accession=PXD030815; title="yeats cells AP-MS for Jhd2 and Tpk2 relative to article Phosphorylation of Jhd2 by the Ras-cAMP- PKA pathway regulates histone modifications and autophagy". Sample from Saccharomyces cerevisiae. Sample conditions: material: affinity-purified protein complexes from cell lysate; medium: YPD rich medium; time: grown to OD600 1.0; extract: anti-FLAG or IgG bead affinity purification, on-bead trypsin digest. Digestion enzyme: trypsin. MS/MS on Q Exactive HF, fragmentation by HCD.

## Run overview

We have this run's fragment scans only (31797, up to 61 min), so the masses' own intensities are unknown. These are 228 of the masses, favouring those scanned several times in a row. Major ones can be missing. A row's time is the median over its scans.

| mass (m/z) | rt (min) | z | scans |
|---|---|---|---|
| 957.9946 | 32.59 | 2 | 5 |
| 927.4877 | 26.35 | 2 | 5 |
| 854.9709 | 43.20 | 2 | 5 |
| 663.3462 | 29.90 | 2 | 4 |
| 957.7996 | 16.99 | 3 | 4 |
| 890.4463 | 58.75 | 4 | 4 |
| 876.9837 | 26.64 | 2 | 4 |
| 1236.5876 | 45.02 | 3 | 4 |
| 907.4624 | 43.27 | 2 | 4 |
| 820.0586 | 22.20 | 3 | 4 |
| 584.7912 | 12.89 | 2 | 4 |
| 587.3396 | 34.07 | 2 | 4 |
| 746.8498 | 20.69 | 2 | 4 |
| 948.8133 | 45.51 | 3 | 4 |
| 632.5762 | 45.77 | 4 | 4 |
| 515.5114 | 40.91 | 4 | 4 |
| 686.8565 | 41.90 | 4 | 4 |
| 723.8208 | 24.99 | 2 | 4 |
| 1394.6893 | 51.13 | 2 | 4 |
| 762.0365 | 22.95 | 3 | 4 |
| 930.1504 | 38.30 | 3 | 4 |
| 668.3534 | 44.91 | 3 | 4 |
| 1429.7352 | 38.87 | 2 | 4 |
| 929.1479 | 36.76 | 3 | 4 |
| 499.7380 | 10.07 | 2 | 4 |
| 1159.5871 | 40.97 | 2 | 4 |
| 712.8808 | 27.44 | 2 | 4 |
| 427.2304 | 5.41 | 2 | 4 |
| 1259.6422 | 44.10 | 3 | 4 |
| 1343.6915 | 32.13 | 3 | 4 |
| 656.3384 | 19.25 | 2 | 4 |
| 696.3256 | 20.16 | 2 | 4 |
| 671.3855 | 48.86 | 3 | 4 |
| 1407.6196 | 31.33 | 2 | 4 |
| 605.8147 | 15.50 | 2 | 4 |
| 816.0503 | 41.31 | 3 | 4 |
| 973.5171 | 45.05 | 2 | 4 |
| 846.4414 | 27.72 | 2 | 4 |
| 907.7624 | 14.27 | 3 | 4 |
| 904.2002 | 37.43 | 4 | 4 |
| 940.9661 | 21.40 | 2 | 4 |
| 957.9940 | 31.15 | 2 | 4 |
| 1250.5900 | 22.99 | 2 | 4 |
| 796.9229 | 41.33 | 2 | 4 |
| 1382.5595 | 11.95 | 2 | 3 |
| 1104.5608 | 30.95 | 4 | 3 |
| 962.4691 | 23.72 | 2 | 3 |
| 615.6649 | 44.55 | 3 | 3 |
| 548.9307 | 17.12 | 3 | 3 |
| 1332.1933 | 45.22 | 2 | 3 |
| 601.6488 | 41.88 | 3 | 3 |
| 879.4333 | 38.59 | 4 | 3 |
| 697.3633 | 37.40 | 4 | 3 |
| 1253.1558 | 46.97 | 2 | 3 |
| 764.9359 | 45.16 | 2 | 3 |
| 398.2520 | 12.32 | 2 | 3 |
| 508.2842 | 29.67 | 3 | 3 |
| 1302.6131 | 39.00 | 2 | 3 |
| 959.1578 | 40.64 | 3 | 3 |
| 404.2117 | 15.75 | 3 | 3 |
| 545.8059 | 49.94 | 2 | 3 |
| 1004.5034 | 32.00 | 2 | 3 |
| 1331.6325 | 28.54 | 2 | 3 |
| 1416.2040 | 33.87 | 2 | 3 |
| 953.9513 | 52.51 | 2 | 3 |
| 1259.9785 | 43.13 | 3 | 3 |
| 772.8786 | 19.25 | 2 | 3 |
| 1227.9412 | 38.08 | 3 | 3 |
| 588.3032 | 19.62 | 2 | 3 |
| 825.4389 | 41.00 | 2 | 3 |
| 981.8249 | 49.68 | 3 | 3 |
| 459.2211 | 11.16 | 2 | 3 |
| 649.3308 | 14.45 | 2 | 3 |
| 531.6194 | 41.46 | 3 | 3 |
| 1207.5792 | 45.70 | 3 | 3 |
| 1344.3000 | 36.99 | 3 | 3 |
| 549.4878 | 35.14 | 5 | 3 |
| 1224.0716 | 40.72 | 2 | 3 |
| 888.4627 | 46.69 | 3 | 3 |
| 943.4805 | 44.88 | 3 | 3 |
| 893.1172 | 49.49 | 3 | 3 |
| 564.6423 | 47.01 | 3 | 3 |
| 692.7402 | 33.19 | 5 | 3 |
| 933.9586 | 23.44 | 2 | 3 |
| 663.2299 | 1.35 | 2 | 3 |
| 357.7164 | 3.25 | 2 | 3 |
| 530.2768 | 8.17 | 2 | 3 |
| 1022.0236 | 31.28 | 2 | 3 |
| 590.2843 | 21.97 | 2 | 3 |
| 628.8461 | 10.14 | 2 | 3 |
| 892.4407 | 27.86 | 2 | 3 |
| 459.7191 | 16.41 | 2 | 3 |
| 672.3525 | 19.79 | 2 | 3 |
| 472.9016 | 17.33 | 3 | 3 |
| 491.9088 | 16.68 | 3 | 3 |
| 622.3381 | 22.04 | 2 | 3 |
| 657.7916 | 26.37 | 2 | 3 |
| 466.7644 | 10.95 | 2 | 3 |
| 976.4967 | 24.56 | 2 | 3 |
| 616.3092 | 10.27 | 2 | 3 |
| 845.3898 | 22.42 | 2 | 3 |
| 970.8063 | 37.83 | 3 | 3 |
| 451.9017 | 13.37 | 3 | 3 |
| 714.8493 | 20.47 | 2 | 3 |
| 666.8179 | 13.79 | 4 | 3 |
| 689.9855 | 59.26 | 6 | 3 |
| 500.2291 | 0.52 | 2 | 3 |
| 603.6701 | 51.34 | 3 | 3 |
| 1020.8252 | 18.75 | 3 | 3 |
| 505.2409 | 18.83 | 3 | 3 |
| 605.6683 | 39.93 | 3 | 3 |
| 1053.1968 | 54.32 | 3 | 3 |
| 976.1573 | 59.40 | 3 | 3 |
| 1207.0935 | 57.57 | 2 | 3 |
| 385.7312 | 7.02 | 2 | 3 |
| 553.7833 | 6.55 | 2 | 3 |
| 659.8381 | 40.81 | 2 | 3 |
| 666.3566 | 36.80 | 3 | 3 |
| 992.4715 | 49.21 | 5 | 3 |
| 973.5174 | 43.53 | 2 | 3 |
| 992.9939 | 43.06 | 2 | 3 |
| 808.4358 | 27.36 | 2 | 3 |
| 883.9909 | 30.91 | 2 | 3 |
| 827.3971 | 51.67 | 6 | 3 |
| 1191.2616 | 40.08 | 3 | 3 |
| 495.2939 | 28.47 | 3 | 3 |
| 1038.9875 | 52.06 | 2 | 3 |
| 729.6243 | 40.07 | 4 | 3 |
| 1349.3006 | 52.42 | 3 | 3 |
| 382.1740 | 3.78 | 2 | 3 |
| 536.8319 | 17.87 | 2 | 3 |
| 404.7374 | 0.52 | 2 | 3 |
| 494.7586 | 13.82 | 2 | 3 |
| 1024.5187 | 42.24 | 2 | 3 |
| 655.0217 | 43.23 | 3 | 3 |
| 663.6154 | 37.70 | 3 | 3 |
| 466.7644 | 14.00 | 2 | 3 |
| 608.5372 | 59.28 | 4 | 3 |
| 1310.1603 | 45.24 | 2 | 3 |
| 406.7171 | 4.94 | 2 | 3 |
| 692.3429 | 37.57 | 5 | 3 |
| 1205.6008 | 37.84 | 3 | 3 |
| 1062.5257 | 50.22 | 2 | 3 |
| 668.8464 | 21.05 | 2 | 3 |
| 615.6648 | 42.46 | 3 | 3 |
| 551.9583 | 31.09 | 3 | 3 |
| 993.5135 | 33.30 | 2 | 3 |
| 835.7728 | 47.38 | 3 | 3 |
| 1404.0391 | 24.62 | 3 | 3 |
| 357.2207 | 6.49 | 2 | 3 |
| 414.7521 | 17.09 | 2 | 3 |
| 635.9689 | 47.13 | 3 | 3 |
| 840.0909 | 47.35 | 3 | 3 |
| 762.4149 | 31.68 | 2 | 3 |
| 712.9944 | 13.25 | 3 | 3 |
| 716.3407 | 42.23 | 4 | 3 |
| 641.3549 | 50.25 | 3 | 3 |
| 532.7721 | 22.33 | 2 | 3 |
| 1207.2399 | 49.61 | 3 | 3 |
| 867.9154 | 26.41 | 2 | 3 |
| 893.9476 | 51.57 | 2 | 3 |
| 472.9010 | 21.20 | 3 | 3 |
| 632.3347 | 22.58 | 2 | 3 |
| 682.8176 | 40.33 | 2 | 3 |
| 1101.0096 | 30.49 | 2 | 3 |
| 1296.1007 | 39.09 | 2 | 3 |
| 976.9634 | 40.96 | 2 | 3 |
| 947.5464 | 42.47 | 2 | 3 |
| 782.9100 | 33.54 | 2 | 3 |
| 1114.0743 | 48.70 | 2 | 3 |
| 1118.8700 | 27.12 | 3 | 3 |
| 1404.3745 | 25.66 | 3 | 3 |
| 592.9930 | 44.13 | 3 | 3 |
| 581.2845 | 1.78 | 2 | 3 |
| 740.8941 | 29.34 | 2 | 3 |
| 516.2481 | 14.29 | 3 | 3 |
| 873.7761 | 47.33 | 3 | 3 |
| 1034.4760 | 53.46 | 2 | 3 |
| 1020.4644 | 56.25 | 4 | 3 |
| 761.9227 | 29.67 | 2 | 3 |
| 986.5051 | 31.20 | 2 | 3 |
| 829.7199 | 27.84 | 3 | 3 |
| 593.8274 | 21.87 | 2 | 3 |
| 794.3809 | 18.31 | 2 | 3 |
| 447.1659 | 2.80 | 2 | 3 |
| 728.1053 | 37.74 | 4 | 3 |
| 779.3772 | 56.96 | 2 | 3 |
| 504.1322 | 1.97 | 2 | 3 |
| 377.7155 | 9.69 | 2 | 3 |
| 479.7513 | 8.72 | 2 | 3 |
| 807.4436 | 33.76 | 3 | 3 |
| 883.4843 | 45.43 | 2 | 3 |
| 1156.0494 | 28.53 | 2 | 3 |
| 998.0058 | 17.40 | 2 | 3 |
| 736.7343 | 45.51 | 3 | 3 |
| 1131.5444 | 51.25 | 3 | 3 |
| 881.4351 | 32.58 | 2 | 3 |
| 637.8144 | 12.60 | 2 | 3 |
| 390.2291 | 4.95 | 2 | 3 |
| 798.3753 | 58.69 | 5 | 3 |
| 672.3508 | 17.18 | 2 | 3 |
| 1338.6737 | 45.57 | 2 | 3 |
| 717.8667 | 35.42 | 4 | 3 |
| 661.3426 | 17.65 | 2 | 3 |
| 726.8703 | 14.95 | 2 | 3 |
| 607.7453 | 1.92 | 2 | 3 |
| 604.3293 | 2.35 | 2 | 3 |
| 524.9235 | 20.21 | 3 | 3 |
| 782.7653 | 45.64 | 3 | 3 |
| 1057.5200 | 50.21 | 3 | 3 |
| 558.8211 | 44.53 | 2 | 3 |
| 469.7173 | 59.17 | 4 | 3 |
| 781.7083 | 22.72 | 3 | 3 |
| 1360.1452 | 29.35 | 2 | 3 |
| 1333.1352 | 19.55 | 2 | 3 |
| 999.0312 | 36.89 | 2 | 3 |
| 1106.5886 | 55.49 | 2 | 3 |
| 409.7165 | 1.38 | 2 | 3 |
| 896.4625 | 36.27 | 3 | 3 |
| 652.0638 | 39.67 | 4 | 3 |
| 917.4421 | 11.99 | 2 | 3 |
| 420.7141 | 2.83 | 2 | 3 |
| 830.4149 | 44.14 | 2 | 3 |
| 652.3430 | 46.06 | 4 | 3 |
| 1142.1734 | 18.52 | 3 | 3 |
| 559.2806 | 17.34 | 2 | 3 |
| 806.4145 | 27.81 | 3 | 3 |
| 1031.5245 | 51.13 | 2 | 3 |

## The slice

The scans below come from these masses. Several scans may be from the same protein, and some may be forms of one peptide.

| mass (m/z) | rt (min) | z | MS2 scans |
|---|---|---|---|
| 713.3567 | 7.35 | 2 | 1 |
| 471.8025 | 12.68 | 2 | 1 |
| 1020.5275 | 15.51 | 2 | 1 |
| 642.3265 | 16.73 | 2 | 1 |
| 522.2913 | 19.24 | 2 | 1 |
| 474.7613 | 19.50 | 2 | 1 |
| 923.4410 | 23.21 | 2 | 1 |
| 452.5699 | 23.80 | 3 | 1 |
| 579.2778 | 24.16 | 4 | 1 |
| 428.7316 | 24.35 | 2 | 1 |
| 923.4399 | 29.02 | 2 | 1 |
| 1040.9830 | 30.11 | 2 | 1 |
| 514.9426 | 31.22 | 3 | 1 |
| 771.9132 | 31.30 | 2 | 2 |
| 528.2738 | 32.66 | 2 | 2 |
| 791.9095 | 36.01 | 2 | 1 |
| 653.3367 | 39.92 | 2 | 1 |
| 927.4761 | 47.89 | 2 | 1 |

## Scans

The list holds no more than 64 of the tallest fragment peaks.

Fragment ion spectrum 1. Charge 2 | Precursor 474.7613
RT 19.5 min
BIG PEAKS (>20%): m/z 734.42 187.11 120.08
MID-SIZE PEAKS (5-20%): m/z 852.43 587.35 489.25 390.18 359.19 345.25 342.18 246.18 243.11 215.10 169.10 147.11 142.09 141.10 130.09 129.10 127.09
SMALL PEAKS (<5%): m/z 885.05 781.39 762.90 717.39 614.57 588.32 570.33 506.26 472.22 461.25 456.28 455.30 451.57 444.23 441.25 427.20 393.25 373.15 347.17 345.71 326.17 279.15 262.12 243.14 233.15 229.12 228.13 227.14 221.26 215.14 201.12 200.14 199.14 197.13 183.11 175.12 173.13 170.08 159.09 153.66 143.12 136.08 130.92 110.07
Annotation:
y1 +K: 147.11
y2 +V: 246.18
y3 +V: 345.25
y5 +NQ: 587.35
y6 +F: 734.42
b2 +DV: 215.10
y1-H2O: 129.10
y1-NH3: 130.09
y4-H2O: 455.30
y4-NH3: 456.28
y5-NH3: 570.33
y6-NH3: 717.39
a2: 187.11
VV internal: 199.14
QV-CO internal: 200.14
QV internal: 228.13
NQ internal: 243.11
FN internal: 262.12
NQV internal: 342.18
FNQ internal: 390.18
NQVV internal: 441.25
VFNQ internal: 489.25
imm(F): 120.08
Best hit: DVFNQVVK - 99%
From: Alcohol dehydrogenase 1 (ADH1, P00330) (or a close relative)

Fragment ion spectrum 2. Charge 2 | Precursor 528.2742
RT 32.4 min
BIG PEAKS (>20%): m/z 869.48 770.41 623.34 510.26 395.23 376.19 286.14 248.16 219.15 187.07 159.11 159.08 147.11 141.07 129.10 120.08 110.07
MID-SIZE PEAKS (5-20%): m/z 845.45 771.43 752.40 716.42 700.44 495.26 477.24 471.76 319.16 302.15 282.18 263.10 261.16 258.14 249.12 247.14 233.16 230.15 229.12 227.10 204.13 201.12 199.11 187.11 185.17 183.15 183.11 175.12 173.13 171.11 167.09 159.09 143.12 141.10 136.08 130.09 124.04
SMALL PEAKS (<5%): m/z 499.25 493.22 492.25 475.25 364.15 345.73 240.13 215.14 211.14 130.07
Annotation:
y1 +K: 147.11
y2 +T: 248.16
y3 +F: 395.23
y4 +D: 510.26
y5 +I: 623.34
y6 +F: 770.41
y7 +V: 869.48
b2 +GE: 187.07
b3 +V: 286.14
y1-H2O: 129.10
y1-NH3: 130.09
y2-H2O: 230.15
y4-H2O: 492.25
y6-H2O: 752.40
a2: 159.08
a3: 258.14
EV-CO internal: 201.12
VF-CO internal: 219.15
EV internal: 229.12
FI-CO internal: 233.16
VF internal: 247.14
FT internal: 249.12
FI internal: 261.16
DF internal: 263.10
DFT internal: 364.15
EVF internal: 376.19
VFID internal: 475.25
IDFT internal: 477.24
imm(F): 120.08
Best hit: GEVFIDFTK - 99%
From: Alcohol dehydrogenase 1 (ADH1, P00330) (or a close relative)

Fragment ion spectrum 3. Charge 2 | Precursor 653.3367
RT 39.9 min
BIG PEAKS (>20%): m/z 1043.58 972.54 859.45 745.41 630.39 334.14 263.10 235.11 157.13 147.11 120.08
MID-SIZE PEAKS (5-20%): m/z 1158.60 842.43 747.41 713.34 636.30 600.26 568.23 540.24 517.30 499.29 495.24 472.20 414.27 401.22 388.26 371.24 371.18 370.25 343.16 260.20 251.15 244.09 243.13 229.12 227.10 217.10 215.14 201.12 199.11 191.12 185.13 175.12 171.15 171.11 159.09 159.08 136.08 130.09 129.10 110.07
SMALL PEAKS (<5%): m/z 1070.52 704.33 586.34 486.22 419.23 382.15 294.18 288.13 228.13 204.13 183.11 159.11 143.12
Annotation:
y1 +K: 147.11
y2 +L: 260.20
y3 +Q: 388.26
y4 +E: 517.30
y5 +L: 630.39
y6 +D: 745.41
y7 +N: 859.45
y8 +L: 972.54
y9 +A: 1043.58
y10 +D: 1158.60
b2 +FD: 263.10
b3 +A: 334.14
y1-H2O: 129.10
y1-NH3: 130.09
y3-H2O: 370.25
y4-H2O: 499.29
y7-NH3: 842.43
a2: 235.11
AL-CO internal: 157.13
AL internal: 185.13
DL-CO internal: 201.12
LE-CO internal: 215.14
LN internal: 228.13
DL internal: 229.12
LE internal: 243.13
LND internal: 343.16
NDLE internal: 472.20
DLEQ internal: 486.22
imm(F): 120.08
Best hit: FDALNDLEQLK - 99%
From: Pyruvate carboxylase 2 (PYC2, P32327) (or a close relative)

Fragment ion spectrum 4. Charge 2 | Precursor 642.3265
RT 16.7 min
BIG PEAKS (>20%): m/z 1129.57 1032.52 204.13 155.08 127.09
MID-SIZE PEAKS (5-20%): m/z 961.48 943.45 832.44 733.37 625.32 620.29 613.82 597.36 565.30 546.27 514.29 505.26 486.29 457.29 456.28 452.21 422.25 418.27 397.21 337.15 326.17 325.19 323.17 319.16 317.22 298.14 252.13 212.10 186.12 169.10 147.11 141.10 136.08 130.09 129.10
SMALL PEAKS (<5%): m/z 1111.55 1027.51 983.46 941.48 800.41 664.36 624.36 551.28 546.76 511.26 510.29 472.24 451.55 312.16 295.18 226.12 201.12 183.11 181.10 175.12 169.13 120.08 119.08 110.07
Annotation:
y1 +K: 147.11
y3 +GD: 319.16
y5 +SV: 505.26
y6 +D: 620.29
y7 +I: 733.37
y8 +V: 832.44
y9 +E: 961.48
y10 +A: 1032.52
y11 +P: 1129.57
y11^2: 565.30
y12^2 +P: 613.82
b2 +GP: 155.08
b3 +P: 252.13
b4 +A: 323.17
b5 +E: 452.21
b6 +V: 551.28
b7 +I: 664.36
y1-H2O: 129.10
y1-NH3: 130.09
y9-H2O^2: 472.24
a2: 127.09
a4: 295.18
PA-CO internal: 141.10
PA internal: 169.10
PAE internal: 298.14
PAEV internal: 397.21
PAEVI internal: 510.29
PAEVID internal: 625.32
Best hit: GPPAEVIDSVGDK - 95%
From: Pyruvate carboxylase 2 (PYC2, P32327) (or a close relative)

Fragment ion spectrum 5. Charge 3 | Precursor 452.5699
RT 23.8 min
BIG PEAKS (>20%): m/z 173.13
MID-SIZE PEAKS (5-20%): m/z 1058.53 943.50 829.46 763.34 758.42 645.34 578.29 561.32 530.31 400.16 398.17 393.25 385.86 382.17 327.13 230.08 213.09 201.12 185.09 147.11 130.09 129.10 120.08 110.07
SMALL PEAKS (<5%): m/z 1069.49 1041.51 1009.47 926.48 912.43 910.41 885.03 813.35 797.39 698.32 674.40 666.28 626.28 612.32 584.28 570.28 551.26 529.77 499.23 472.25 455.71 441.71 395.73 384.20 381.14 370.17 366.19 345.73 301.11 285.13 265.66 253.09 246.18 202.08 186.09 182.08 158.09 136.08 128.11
Annotation:
y1 +K: 147.11
y2 +V: 246.18
y3 +F: 393.25
y4 +H: 530.31
y4^2: 265.66
y5 +D: 645.34
y6 +I: 758.42
y7 +A: 829.46
y8 +N: 943.50
y8^2: 472.25
y9 +D: 1058.53
y9^2: 529.77
y10^2 +P: 578.29
y10^3: 385.86
b2 +SL: 201.12
y1-H2O: 129.10
y1-NH3: 130.09
y8-NH3: 926.48
y9-NH3: 1041.51
a2: 173.13
NA-CO internal: 158.09
PD-CO internal: 185.09
NA internal: 186.09
DN-CO internal: 202.08
PD internal: 213.09
DN internal: 230.08
DH internal: 253.09
HF internal: 285.13
DNA internal: 301.11
PDN internal: 327.13
HFV internal: 384.20
PDNA internal: 398.17
DHF internal: 400.16
DHFV internal: 499.23
PDNAID internal: 626.28
imm(H): 110.07
imm(F): 120.08
Best hit: SLPDNAIDHFVK - 99%
From: Pyruvate carboxylase 2 (PYC2, P32327) (or a close relative)

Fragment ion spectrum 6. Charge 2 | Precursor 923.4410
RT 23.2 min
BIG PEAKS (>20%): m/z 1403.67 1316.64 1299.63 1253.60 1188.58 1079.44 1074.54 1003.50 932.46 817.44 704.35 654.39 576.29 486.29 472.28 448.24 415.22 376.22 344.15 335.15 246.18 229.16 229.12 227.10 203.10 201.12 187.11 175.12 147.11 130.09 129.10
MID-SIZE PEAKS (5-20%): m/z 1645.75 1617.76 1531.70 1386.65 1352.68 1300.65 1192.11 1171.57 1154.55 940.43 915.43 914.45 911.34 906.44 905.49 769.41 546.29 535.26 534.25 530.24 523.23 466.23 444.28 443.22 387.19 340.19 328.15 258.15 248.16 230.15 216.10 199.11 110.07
Annotation:
y1 +R: 175.12
y2 +C[+57.0215]: 335.15
y3 +I: 448.24
y4 +Q: 576.29
y5 +Q: 704.35
y6 +L: 817.44
y7 +D: 932.46
y8 +A: 1003.50
y9 +A: 1074.54
y10 +N: 1188.58
y11 +Q: 1316.64
y12 +S: 1403.67
y14 +DV: 1617.76
b2 +VE: 229.12
b3 +D: 344.15
b4 +V: 443.22
b5 +S: 530.24
y7-NH3: 915.43
y12-NH3: 1386.65
a2: 201.12
a4: 415.22
parent-H2O^2: 914.45
VS internal: 187.11
SQ internal: 216.10
Best hit: VEDVSQNAADLQQIC[+57.0215]R - 99%
From: Large ribosomal subunit protein uL6A (RPL9A, P05738) (or a close relative)

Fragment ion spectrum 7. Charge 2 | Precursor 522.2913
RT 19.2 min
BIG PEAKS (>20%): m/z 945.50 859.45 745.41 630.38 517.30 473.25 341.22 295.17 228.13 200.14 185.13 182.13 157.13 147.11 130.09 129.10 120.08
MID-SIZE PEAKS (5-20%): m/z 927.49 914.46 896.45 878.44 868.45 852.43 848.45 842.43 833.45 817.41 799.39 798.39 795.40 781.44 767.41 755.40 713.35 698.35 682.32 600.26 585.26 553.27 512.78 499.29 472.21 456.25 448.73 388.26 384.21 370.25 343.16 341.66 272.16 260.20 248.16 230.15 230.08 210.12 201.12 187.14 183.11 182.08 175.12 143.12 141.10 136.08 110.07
Compared with scan 3, the neutral mass is about 262.09 Da lighter. The peaks in common include scan 3's y1, y2, y3, y4, y5, y6 and y7.
Annotation:
y1 +K: 147.11
y2 +L: 260.20
y3 +Q: 388.26
y4 +E: 517.30
y5 +L: 630.38
y6 +D: 745.41
y7 +N: 859.45
b2 +AL: 185.13
y1-H2O: 129.10
y1-NH3: 130.09
y3-H2O: 370.25
y4-H2O: 499.29
y7-NH3: 842.43
a2: 157.13
LND internal: 343.16
NDLE internal: 472.21
Best hit: ALNDLEQLK - 99%
From: Pyruvate carboxylase 2 (PYC2, P32327) (or a close relative)

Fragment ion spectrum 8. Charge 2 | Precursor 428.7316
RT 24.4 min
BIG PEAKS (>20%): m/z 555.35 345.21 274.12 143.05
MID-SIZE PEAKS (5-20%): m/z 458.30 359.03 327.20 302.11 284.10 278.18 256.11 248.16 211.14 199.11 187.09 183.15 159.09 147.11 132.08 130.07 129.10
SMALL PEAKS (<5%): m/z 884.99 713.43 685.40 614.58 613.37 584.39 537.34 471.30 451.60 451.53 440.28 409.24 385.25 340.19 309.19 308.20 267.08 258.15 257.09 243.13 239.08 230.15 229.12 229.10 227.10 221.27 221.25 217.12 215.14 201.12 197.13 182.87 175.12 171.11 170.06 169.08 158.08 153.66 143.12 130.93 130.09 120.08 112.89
Annotation:
y1 +K: 147.11
y2 +T: 248.16
y3 +P: 345.21
y4 +L: 458.30
y5 +P: 555.35
y5^2: 278.18
b2 +DW: 302.11
y1-H2O: 129.10
y1-NH3: 130.09
y2-H2O: 230.15
y3-H2O: 327.20
y4-H2O: 440.28
y5-H2O: 537.34
b2-H2O: 284.10
a2: 274.12
PT-CO internal: 171.11
PL-CO internal: 183.15
PT internal: 199.11
PL internal: 211.14
PLP internal: 308.20
PLPT internal: 409.24
imm(W): 159.09
Best hit: DWPLPTK - 99%
From: a variant or close relative of Alcohol dehydrogenase 1 (ADH1, P00330)

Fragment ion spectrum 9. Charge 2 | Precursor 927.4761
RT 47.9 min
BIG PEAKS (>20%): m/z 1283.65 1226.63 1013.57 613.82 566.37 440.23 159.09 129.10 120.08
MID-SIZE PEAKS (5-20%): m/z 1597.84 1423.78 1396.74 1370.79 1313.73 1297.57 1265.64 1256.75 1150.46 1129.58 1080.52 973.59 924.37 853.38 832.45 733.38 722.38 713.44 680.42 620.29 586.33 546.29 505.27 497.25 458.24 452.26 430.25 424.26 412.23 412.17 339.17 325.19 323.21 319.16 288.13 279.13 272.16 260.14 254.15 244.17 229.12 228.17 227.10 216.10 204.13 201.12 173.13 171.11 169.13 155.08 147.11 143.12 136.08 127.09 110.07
Against scan 4, this peptide measures about 570.30 Da heavier. Shared peaks include that scan's y1, y3, y5, y6, y7, y8, y11 and y12^2.
Annotation:
y1 +K: 147.11
y3 +GD: 319.16
y5 +SV: 505.27
y6 +D: 620.29
y7 +I: 733.38
y8 +V: 832.45
y11 +PAE: 1129.58
y12 +P: 1226.63
y12^2: 613.82
y13 +G: 1283.65
y14 +I: 1396.74
b2 +GI: 171.11
b3 +T: 272.16
b4 +W: 458.24
y1-H2O: 129.10
y13-H2O: 1265.64
b3-H2O: 254.15
b4-H2O: 440.23
a2: 143.12
a3: 244.17
a4: 430.25
GP-CO internal: 127.09
GP internal: 155.08
EV-CO internal: 201.12
EV internal: 229.12
TW-CO internal: 260.14
TW internal: 288.13
imm(W): 159.09
Best hit: GITWIGPPAEVIDSVGDK - 90%
From: Pyruvate carboxylase 2 (PYC2, P32327) (or a close relative)

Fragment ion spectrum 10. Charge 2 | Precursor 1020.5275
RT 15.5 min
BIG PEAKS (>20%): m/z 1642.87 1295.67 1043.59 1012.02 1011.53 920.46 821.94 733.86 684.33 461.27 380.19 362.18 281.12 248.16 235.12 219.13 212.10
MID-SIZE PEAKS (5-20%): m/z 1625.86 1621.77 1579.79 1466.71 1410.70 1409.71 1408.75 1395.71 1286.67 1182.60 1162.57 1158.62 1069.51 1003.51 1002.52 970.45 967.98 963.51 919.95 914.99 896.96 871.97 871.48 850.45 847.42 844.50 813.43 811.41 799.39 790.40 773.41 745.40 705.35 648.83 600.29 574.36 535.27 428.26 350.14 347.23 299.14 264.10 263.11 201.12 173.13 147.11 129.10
Annotation:
y1 +K: 147.11
y2 +T: 248.16
y3 +V: 347.23
y4 +N: 461.27
y5 +I: 574.36
y8 +GNV: 844.50
y10 +AQ: 1043.59
y11 +D: 1158.62
y12 +H: 1295.67
y13 +L: 1408.75
y14^2 +H: 773.41
y15 +P: 1642.87
y15^2: 821.94
y16^2 +V: 871.48
y17^2 +S: 914.99
y18^2 +P: 963.51
b2 +NP: 212.10
b3 +S: 299.14
b7: 745.40
b13^2: 684.33
b14 +V: 1466.71
b14^2: 733.86
b15 +I: 1579.79
b15^2: 790.40
b16^2 +N: 847.42
b17^2 +V: 896.96
y1-H2O: 129.10
y15-NH3: 1625.86
y15-NH3^2: 813.43
b3-H2O: 281.12
b4-H2O: 380.19
parent-H2O^2: 1011.53
parent-NH3^2: 1012.02
VT-CO internal: 173.13
VT internal: 201.12
PH internal: 235.12
PHLHD internal: 600.29
y16^2 M+1: 871.97
Best hit: NPSVPHLHDAQGNVINVTK - 90%
From: Pyruvate carboxylase 2 (PYC2, P32327) (or a close relative)

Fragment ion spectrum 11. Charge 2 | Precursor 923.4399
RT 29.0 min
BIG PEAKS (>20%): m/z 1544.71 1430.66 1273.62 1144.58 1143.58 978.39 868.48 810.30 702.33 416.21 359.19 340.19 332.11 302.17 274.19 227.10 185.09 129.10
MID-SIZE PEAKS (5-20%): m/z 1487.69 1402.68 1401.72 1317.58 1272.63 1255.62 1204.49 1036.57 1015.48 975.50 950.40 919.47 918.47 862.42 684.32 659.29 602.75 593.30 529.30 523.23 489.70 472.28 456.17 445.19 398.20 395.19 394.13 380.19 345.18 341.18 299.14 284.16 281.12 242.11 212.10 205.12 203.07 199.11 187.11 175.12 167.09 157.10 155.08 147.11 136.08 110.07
Annotation:
y1 +R: 175.12
y2 +V: 274.19
y5 +FGD: 593.30
y8 +PLD: 918.47
b2 +SD: 203.07
b3 +E: 332.11
b4 +L: 445.19
b6 +KE: 702.33
b6-H2O: 684.32
Q[+0.9840]PL internal: 340.19
y8 M+1: 919.47
Best hit: SDELKEPQ[+0.9840]PLDFGDVR - 70%; SDELKEPQPLDFGDVR with an M+1 precursor - 15%
Either deamidation, or the instrument picked a heavier isotope.
From: Uncharacterized WD repeat-containing protein YNL035C (YNL035C, P53962)

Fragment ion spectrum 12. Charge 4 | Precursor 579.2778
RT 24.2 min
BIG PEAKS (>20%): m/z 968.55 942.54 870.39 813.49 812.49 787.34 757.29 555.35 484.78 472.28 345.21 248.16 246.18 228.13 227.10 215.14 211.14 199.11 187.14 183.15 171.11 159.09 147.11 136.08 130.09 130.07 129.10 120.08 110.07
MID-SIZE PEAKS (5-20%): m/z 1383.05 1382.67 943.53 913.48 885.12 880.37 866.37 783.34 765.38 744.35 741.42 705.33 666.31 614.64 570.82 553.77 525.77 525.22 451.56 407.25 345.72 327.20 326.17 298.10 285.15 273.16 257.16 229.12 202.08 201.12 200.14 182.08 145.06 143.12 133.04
Against scan 8, the neutral mass is about 1457.63 Da heavier. Recurring here: that scan's y1, y2, y3 and y5.
Annotation:
y1 +K: 147.11
y2 +T: 248.16
y3 +P: 345.21
y5 +PL: 555.35
y6 +W: 741.42
y8 +GD: 913.48
y9^2 +H: 525.77
b2 +SG: 145.06
b7: 757.29
b8 +L: 870.39
b14^2: 787.34
b14^3: 525.22
b15^2 +W: 880.37
y1-H2O: 129.10
y1-NH3: 130.09
y3-H2O: 327.20
imm(H): 110.07
imm(C(cam)): 133.04
imm(W): 159.09
Best hit: SGVC[+57.0215]HTDLHAWHGDWPLPTK - 99%
From: a variant or close relative of Alcohol dehydrogenase 1 (ADH1, P00330)

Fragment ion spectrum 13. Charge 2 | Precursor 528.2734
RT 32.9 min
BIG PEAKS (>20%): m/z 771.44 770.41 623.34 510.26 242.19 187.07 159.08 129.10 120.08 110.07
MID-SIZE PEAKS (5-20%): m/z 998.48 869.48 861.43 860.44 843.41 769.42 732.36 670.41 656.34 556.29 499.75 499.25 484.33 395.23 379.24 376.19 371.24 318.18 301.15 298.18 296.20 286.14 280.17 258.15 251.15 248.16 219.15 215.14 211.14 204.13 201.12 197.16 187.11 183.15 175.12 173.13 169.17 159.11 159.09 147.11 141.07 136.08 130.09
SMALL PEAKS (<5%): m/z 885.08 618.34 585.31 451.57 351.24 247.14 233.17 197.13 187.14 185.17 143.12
Same precursor as scan 2. The peaks in common include scan 2's b3, y1, y2, y3, y4, y5, y6 and y7.
Annotation:
y1 +K: 147.11
y2 +T: 248.16
y3 +F: 395.23
y4 +D: 510.26
y5 +I: 623.34
y6 +F: 770.41
y7 +V: 869.48
b2 +GE: 187.07
b3 +V: 286.14
y1-H2O: 129.10
y1-NH3: 130.09
a2: 159.08
a3: 258.15
EVF internal: 376.19
imm(F): 120.08
Best hit: GEVFIDFTK - 99%
From: Alcohol dehydrogenase 1 (ADH1, P00330) (or a close relative)

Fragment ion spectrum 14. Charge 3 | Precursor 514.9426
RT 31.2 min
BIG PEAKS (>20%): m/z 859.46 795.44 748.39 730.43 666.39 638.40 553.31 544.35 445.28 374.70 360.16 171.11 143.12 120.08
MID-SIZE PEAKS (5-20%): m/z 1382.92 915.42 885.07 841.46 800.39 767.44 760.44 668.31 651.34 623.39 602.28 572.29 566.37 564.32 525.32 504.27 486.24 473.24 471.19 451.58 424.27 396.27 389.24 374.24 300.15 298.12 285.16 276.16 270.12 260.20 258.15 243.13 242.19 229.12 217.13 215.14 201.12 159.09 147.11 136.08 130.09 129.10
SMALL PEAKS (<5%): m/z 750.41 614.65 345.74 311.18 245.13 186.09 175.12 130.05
Annotation:
y1 +K: 147.11
y2 +E: 276.16
y3 +L: 389.24
y4 +D: 504.27
y5 +F: 651.34
y6 +P: 748.39
y6^2: 374.70
b3 +RPG: 311.18
b4 +L: 424.27
b5 +E: 553.31
b6 +L: 666.39
b7 +E: 795.44
y1-H2O: 129.10
y1-NH3: 130.09
y2-H2O: 258.15
a4: 396.27
a5: 525.32
a6: 638.40
a7: 767.44
GLE internal: 300.15
PFD internal: 360.16
PFDL internal: 473.24
PFDLE internal: 602.28
imm(F): 120.08
Best hit: RPGLELEPFDLEK - 99%
From: Pyruvate carboxylase 2 (PYC2, P32327) (or a close relative)

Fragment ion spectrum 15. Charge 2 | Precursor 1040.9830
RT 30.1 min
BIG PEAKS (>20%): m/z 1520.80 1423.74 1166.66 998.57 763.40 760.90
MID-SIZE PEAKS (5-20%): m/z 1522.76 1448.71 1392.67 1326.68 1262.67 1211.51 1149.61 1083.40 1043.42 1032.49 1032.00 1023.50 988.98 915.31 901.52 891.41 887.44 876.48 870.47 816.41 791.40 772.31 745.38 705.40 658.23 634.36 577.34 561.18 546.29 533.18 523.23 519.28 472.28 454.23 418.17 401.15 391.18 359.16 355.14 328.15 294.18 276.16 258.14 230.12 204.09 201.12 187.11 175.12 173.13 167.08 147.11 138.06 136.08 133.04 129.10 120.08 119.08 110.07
Annotation:
y1 +K: 147.11
y2 +E: 276.16
y3 +D: 391.18
y4 +K: 519.28
y6 +PF: 763.40
y7 +L: 876.48
y9 +C[+57.0215]L: 1149.61
y10 +L: 1262.67
b2 +TQ: 230.12
b3 +E: 359.16
y1-H2O: 129.10
y2-H2O: 258.14
y6-H2O: 745.38
parent-H2O^2: 1032.00
parent-NH3^2: 1032.49
imm(F): 120.08
imm(C(cam)): 133.04
Best hit: TQENC[+57.0215]GELC[+57.0215]LLPFKDEK - 99%
From: Uncharacterized WD repeat-containing protein YNL035C (YNL035C, P53962)

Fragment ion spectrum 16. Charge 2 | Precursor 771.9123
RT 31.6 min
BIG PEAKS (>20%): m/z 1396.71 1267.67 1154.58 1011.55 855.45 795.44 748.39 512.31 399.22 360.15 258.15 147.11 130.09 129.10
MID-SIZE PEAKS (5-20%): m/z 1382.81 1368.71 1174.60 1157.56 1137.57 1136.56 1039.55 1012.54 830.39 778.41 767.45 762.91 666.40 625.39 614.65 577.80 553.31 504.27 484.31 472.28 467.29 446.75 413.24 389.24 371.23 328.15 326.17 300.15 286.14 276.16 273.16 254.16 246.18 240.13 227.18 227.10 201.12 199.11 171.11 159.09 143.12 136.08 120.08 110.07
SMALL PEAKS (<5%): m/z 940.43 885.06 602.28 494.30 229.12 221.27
The same neutral mass as scan 14, at another charge and at about the same time. Recurring here: that scan's b5, b6, b7, y1, y2, y3, y4 and y6.
Annotation:
y1 +K: 147.11
y2 +E: 276.16
y3 +L: 389.24
y4 +D: 504.27
y6 +PF: 748.39
b2 +RP: 254.16
b5 +GLE: 553.31
b6 +L: 666.40
b7 +E: 795.44
b8^2 +P: 446.75
b10 +FD: 1154.58
b10^2: 577.80
b11 +L: 1267.67
b12 +E: 1396.71
y1-H2O: 129.10
y1-NH3: 130.09
y2-H2O: 258.15
y3-H2O: 371.23
y12-H2O: 1368.71
b7-NH3: 778.41
b10-NH3: 1137.57
a7: 767.45
parent-H2O^2: 762.91
GL-CO internal: 143.12
GL internal: 171.11
EP-CO internal: 199.11
DL-CO internal: 201.12
EP internal: 227.10
DL internal: 229.12
GLE internal: 300.15
PFD internal: 360.15
GLEL internal: 413.24
PFDLE internal: 602.28
imm(F): 120.08
Best hit: RPGLELEPFDLEK - 99%
From: Pyruvate carboxylase 2 (PYC2, P32327) (or a close relative)

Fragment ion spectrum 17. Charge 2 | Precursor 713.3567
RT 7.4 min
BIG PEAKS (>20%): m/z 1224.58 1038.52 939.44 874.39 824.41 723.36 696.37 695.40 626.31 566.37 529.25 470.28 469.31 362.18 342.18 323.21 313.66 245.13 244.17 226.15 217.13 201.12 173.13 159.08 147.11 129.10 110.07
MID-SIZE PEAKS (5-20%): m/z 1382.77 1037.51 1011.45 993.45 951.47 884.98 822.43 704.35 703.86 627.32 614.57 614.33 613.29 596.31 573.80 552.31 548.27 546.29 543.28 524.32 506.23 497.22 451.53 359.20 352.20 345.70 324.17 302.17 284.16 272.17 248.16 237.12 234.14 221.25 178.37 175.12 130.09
Annotation:
y1 +K: 147.11
y2 +T: 248.16
y5 +GNE: 548.27
y8 +PND: 874.39
y9 +H: 1011.45
y9^2: 506.23
y11^2 +TI: 613.29
b2 +SI: 201.12
b3 +T: 302.17
b5 +IH: 552.31
y1-H2O: 129.10
y1-NH3: 130.09
y9-H2O: 993.45
y9-H2O^2: 497.22
b3-H2O: 284.16
a2: 173.13
a5: 524.32
parent-H2O^2: 704.35
TIH internal: 352.20
imm(H): 110.07
Best hit: SITIHPNDGNETK - 90%
From: GTP-binding protein YPT52 (YPT52, P36018)

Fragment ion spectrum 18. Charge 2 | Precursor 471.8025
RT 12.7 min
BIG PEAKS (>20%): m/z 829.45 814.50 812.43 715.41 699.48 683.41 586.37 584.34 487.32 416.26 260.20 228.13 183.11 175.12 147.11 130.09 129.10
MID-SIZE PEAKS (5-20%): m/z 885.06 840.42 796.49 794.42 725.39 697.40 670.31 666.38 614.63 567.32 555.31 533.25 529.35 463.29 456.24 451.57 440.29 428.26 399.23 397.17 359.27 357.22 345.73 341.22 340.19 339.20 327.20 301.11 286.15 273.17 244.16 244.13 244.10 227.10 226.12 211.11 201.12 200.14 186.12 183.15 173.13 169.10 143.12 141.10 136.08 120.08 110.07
Annotation:
y1 +K: 147.11
y2 +L: 260.20
y3 +V: 359.27
y5 +GA: 487.32
y5^2: 244.16
y7 +IV: 699.48
y8 +D: 814.50
b2 +KD: 244.13
b3 +I: 357.22
b6 +VGA: 584.34
b7 +V: 683.41
b8 +L: 796.49
y1-H2O: 129.10
y1-NH3: 130.09
b2-H2O: 226.12
b2-NH3: 227.10
b3-H2O: 339.20
b3-NH3: 340.19
b6-NH3: 567.32
b7-NH3: 666.38
parent-NH3^2: 463.29
VGA internal: 228.13
VGAV internal: 327.20
IVGA internal: 341.22
Best hit: KDIVGAVLK - 99%
From: Alcohol dehydrogenase 1 (ADH1, P00330)

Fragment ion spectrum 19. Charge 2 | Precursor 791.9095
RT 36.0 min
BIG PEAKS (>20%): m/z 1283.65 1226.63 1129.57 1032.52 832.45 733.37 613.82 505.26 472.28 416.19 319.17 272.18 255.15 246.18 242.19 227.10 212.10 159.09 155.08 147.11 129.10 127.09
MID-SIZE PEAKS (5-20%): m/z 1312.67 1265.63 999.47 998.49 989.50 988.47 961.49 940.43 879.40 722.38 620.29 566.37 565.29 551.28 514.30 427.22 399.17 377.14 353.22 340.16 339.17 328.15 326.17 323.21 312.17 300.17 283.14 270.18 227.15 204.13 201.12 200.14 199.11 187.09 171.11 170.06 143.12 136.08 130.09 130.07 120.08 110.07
Compared with scan 9, this peptide measures about 271.13 Da lighter. Recurring here: that scan's y5, y6, y7, y8, y11, y12, y12^2 and y13.
Annotation:
y1 +K: 147.11
y3 +GD: 319.17
y5 +SV: 505.26
y6 +D: 620.29
y7 +I: 733.37
y8 +V: 832.45
y9 +E: 961.49
y10 +A: 1032.52
y11 +P: 1129.57
y11^2: 565.29
y12 +P: 1226.63
y12^2: 613.82
y13 +G: 1283.65
b2 +WI: 300.17
y1-H2O: 129.10
y1-NH3: 130.09
y13-H2O: 1265.63
a2: 272.18
GP-CO internal: 127.09
IG-CO internal: 143.12
GP internal: 155.08
IG internal: 171.11
imm(W): 159.09
Best hit: WIGPPAEVIDSVGDK - 99%
From: Pyruvate carboxylase 2 (PYC2, P32327) (or a close relative)

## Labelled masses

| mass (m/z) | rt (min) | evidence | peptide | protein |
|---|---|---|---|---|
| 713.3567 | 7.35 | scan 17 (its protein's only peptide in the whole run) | SITIHPNDGNETK | YPT52 (rests on one peptide) |
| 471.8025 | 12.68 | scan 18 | KDIVGAVLK | ADH1 |
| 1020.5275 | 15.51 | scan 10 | NPSVPHLHDAQGNVINVTK | PYC2 (or a close relative) |
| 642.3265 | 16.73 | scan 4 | GPPAEVIDSVGDK | PYC2 (or a close relative) |
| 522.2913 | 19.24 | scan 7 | ALNDLEQLK | PYC2 (or a close relative) |
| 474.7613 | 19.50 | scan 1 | DVFNQVVK | ADH1 (or a close relative) |
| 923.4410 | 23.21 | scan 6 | VEDVSQNAADLQQIC[+57.0215]R | RPL9A (or a close relative) |
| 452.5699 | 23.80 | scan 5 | SLPDNAIDHFVK | PYC2 (or a close relative) |
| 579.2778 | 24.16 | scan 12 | SGVC[+57.0215]HTDLHAWHGDWPLPTK | a variant or close relative of ADH1 |
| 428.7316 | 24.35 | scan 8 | DWPLPTK | a variant or close relative of ADH1 |
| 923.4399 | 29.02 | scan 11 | SDELKEPQ[+0.9840]PLDFGDVR (uncertain) | YNL035C |
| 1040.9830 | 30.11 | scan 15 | TQENC[+57.0215]GELC[+57.0215]LLPFKDEK | YNL035C |
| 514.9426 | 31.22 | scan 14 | RPGLELEPFDLEK | PYC2 (or a close relative) |
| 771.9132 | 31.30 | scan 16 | RPGLELEPFDLEK | PYC2 (or a close relative) |
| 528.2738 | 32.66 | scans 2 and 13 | GEVFIDFTK | ADH1 (or a close relative) |
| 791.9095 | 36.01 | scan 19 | WIGPPAEVIDSVGDK | PYC2 (or a close relative) |
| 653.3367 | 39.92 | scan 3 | FDALNDLEQLK | PYC2 (or a close relative) |
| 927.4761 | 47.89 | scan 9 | GITWIGPPAEVIDSVGDK | PYC2 (or a close relative) |

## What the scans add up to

- Scans 1, 2, 8, 12, 13 and 18: 5 peptides of Alcohol dehydrogenase 1 (ADH1, P00330) or of its close relatives.
- Scans 3, 4, 5, 7, 9, 10, 14, 16 and 19: 8 peptides of Pyruvate carboxylase 2 (PYC2, P32327). These scans cover residues 120-137, 511-529, 648-659, 672-682 and 969-981 of its 1180 residues. Each could also come from a close relative.
- Scans 11 and 15: 2 peptides of Uncharacterized WD repeat-containing protein YNL035C (YNL035C, P53962). These scans cover residues 225-240 and 261-277 of its 389 residues.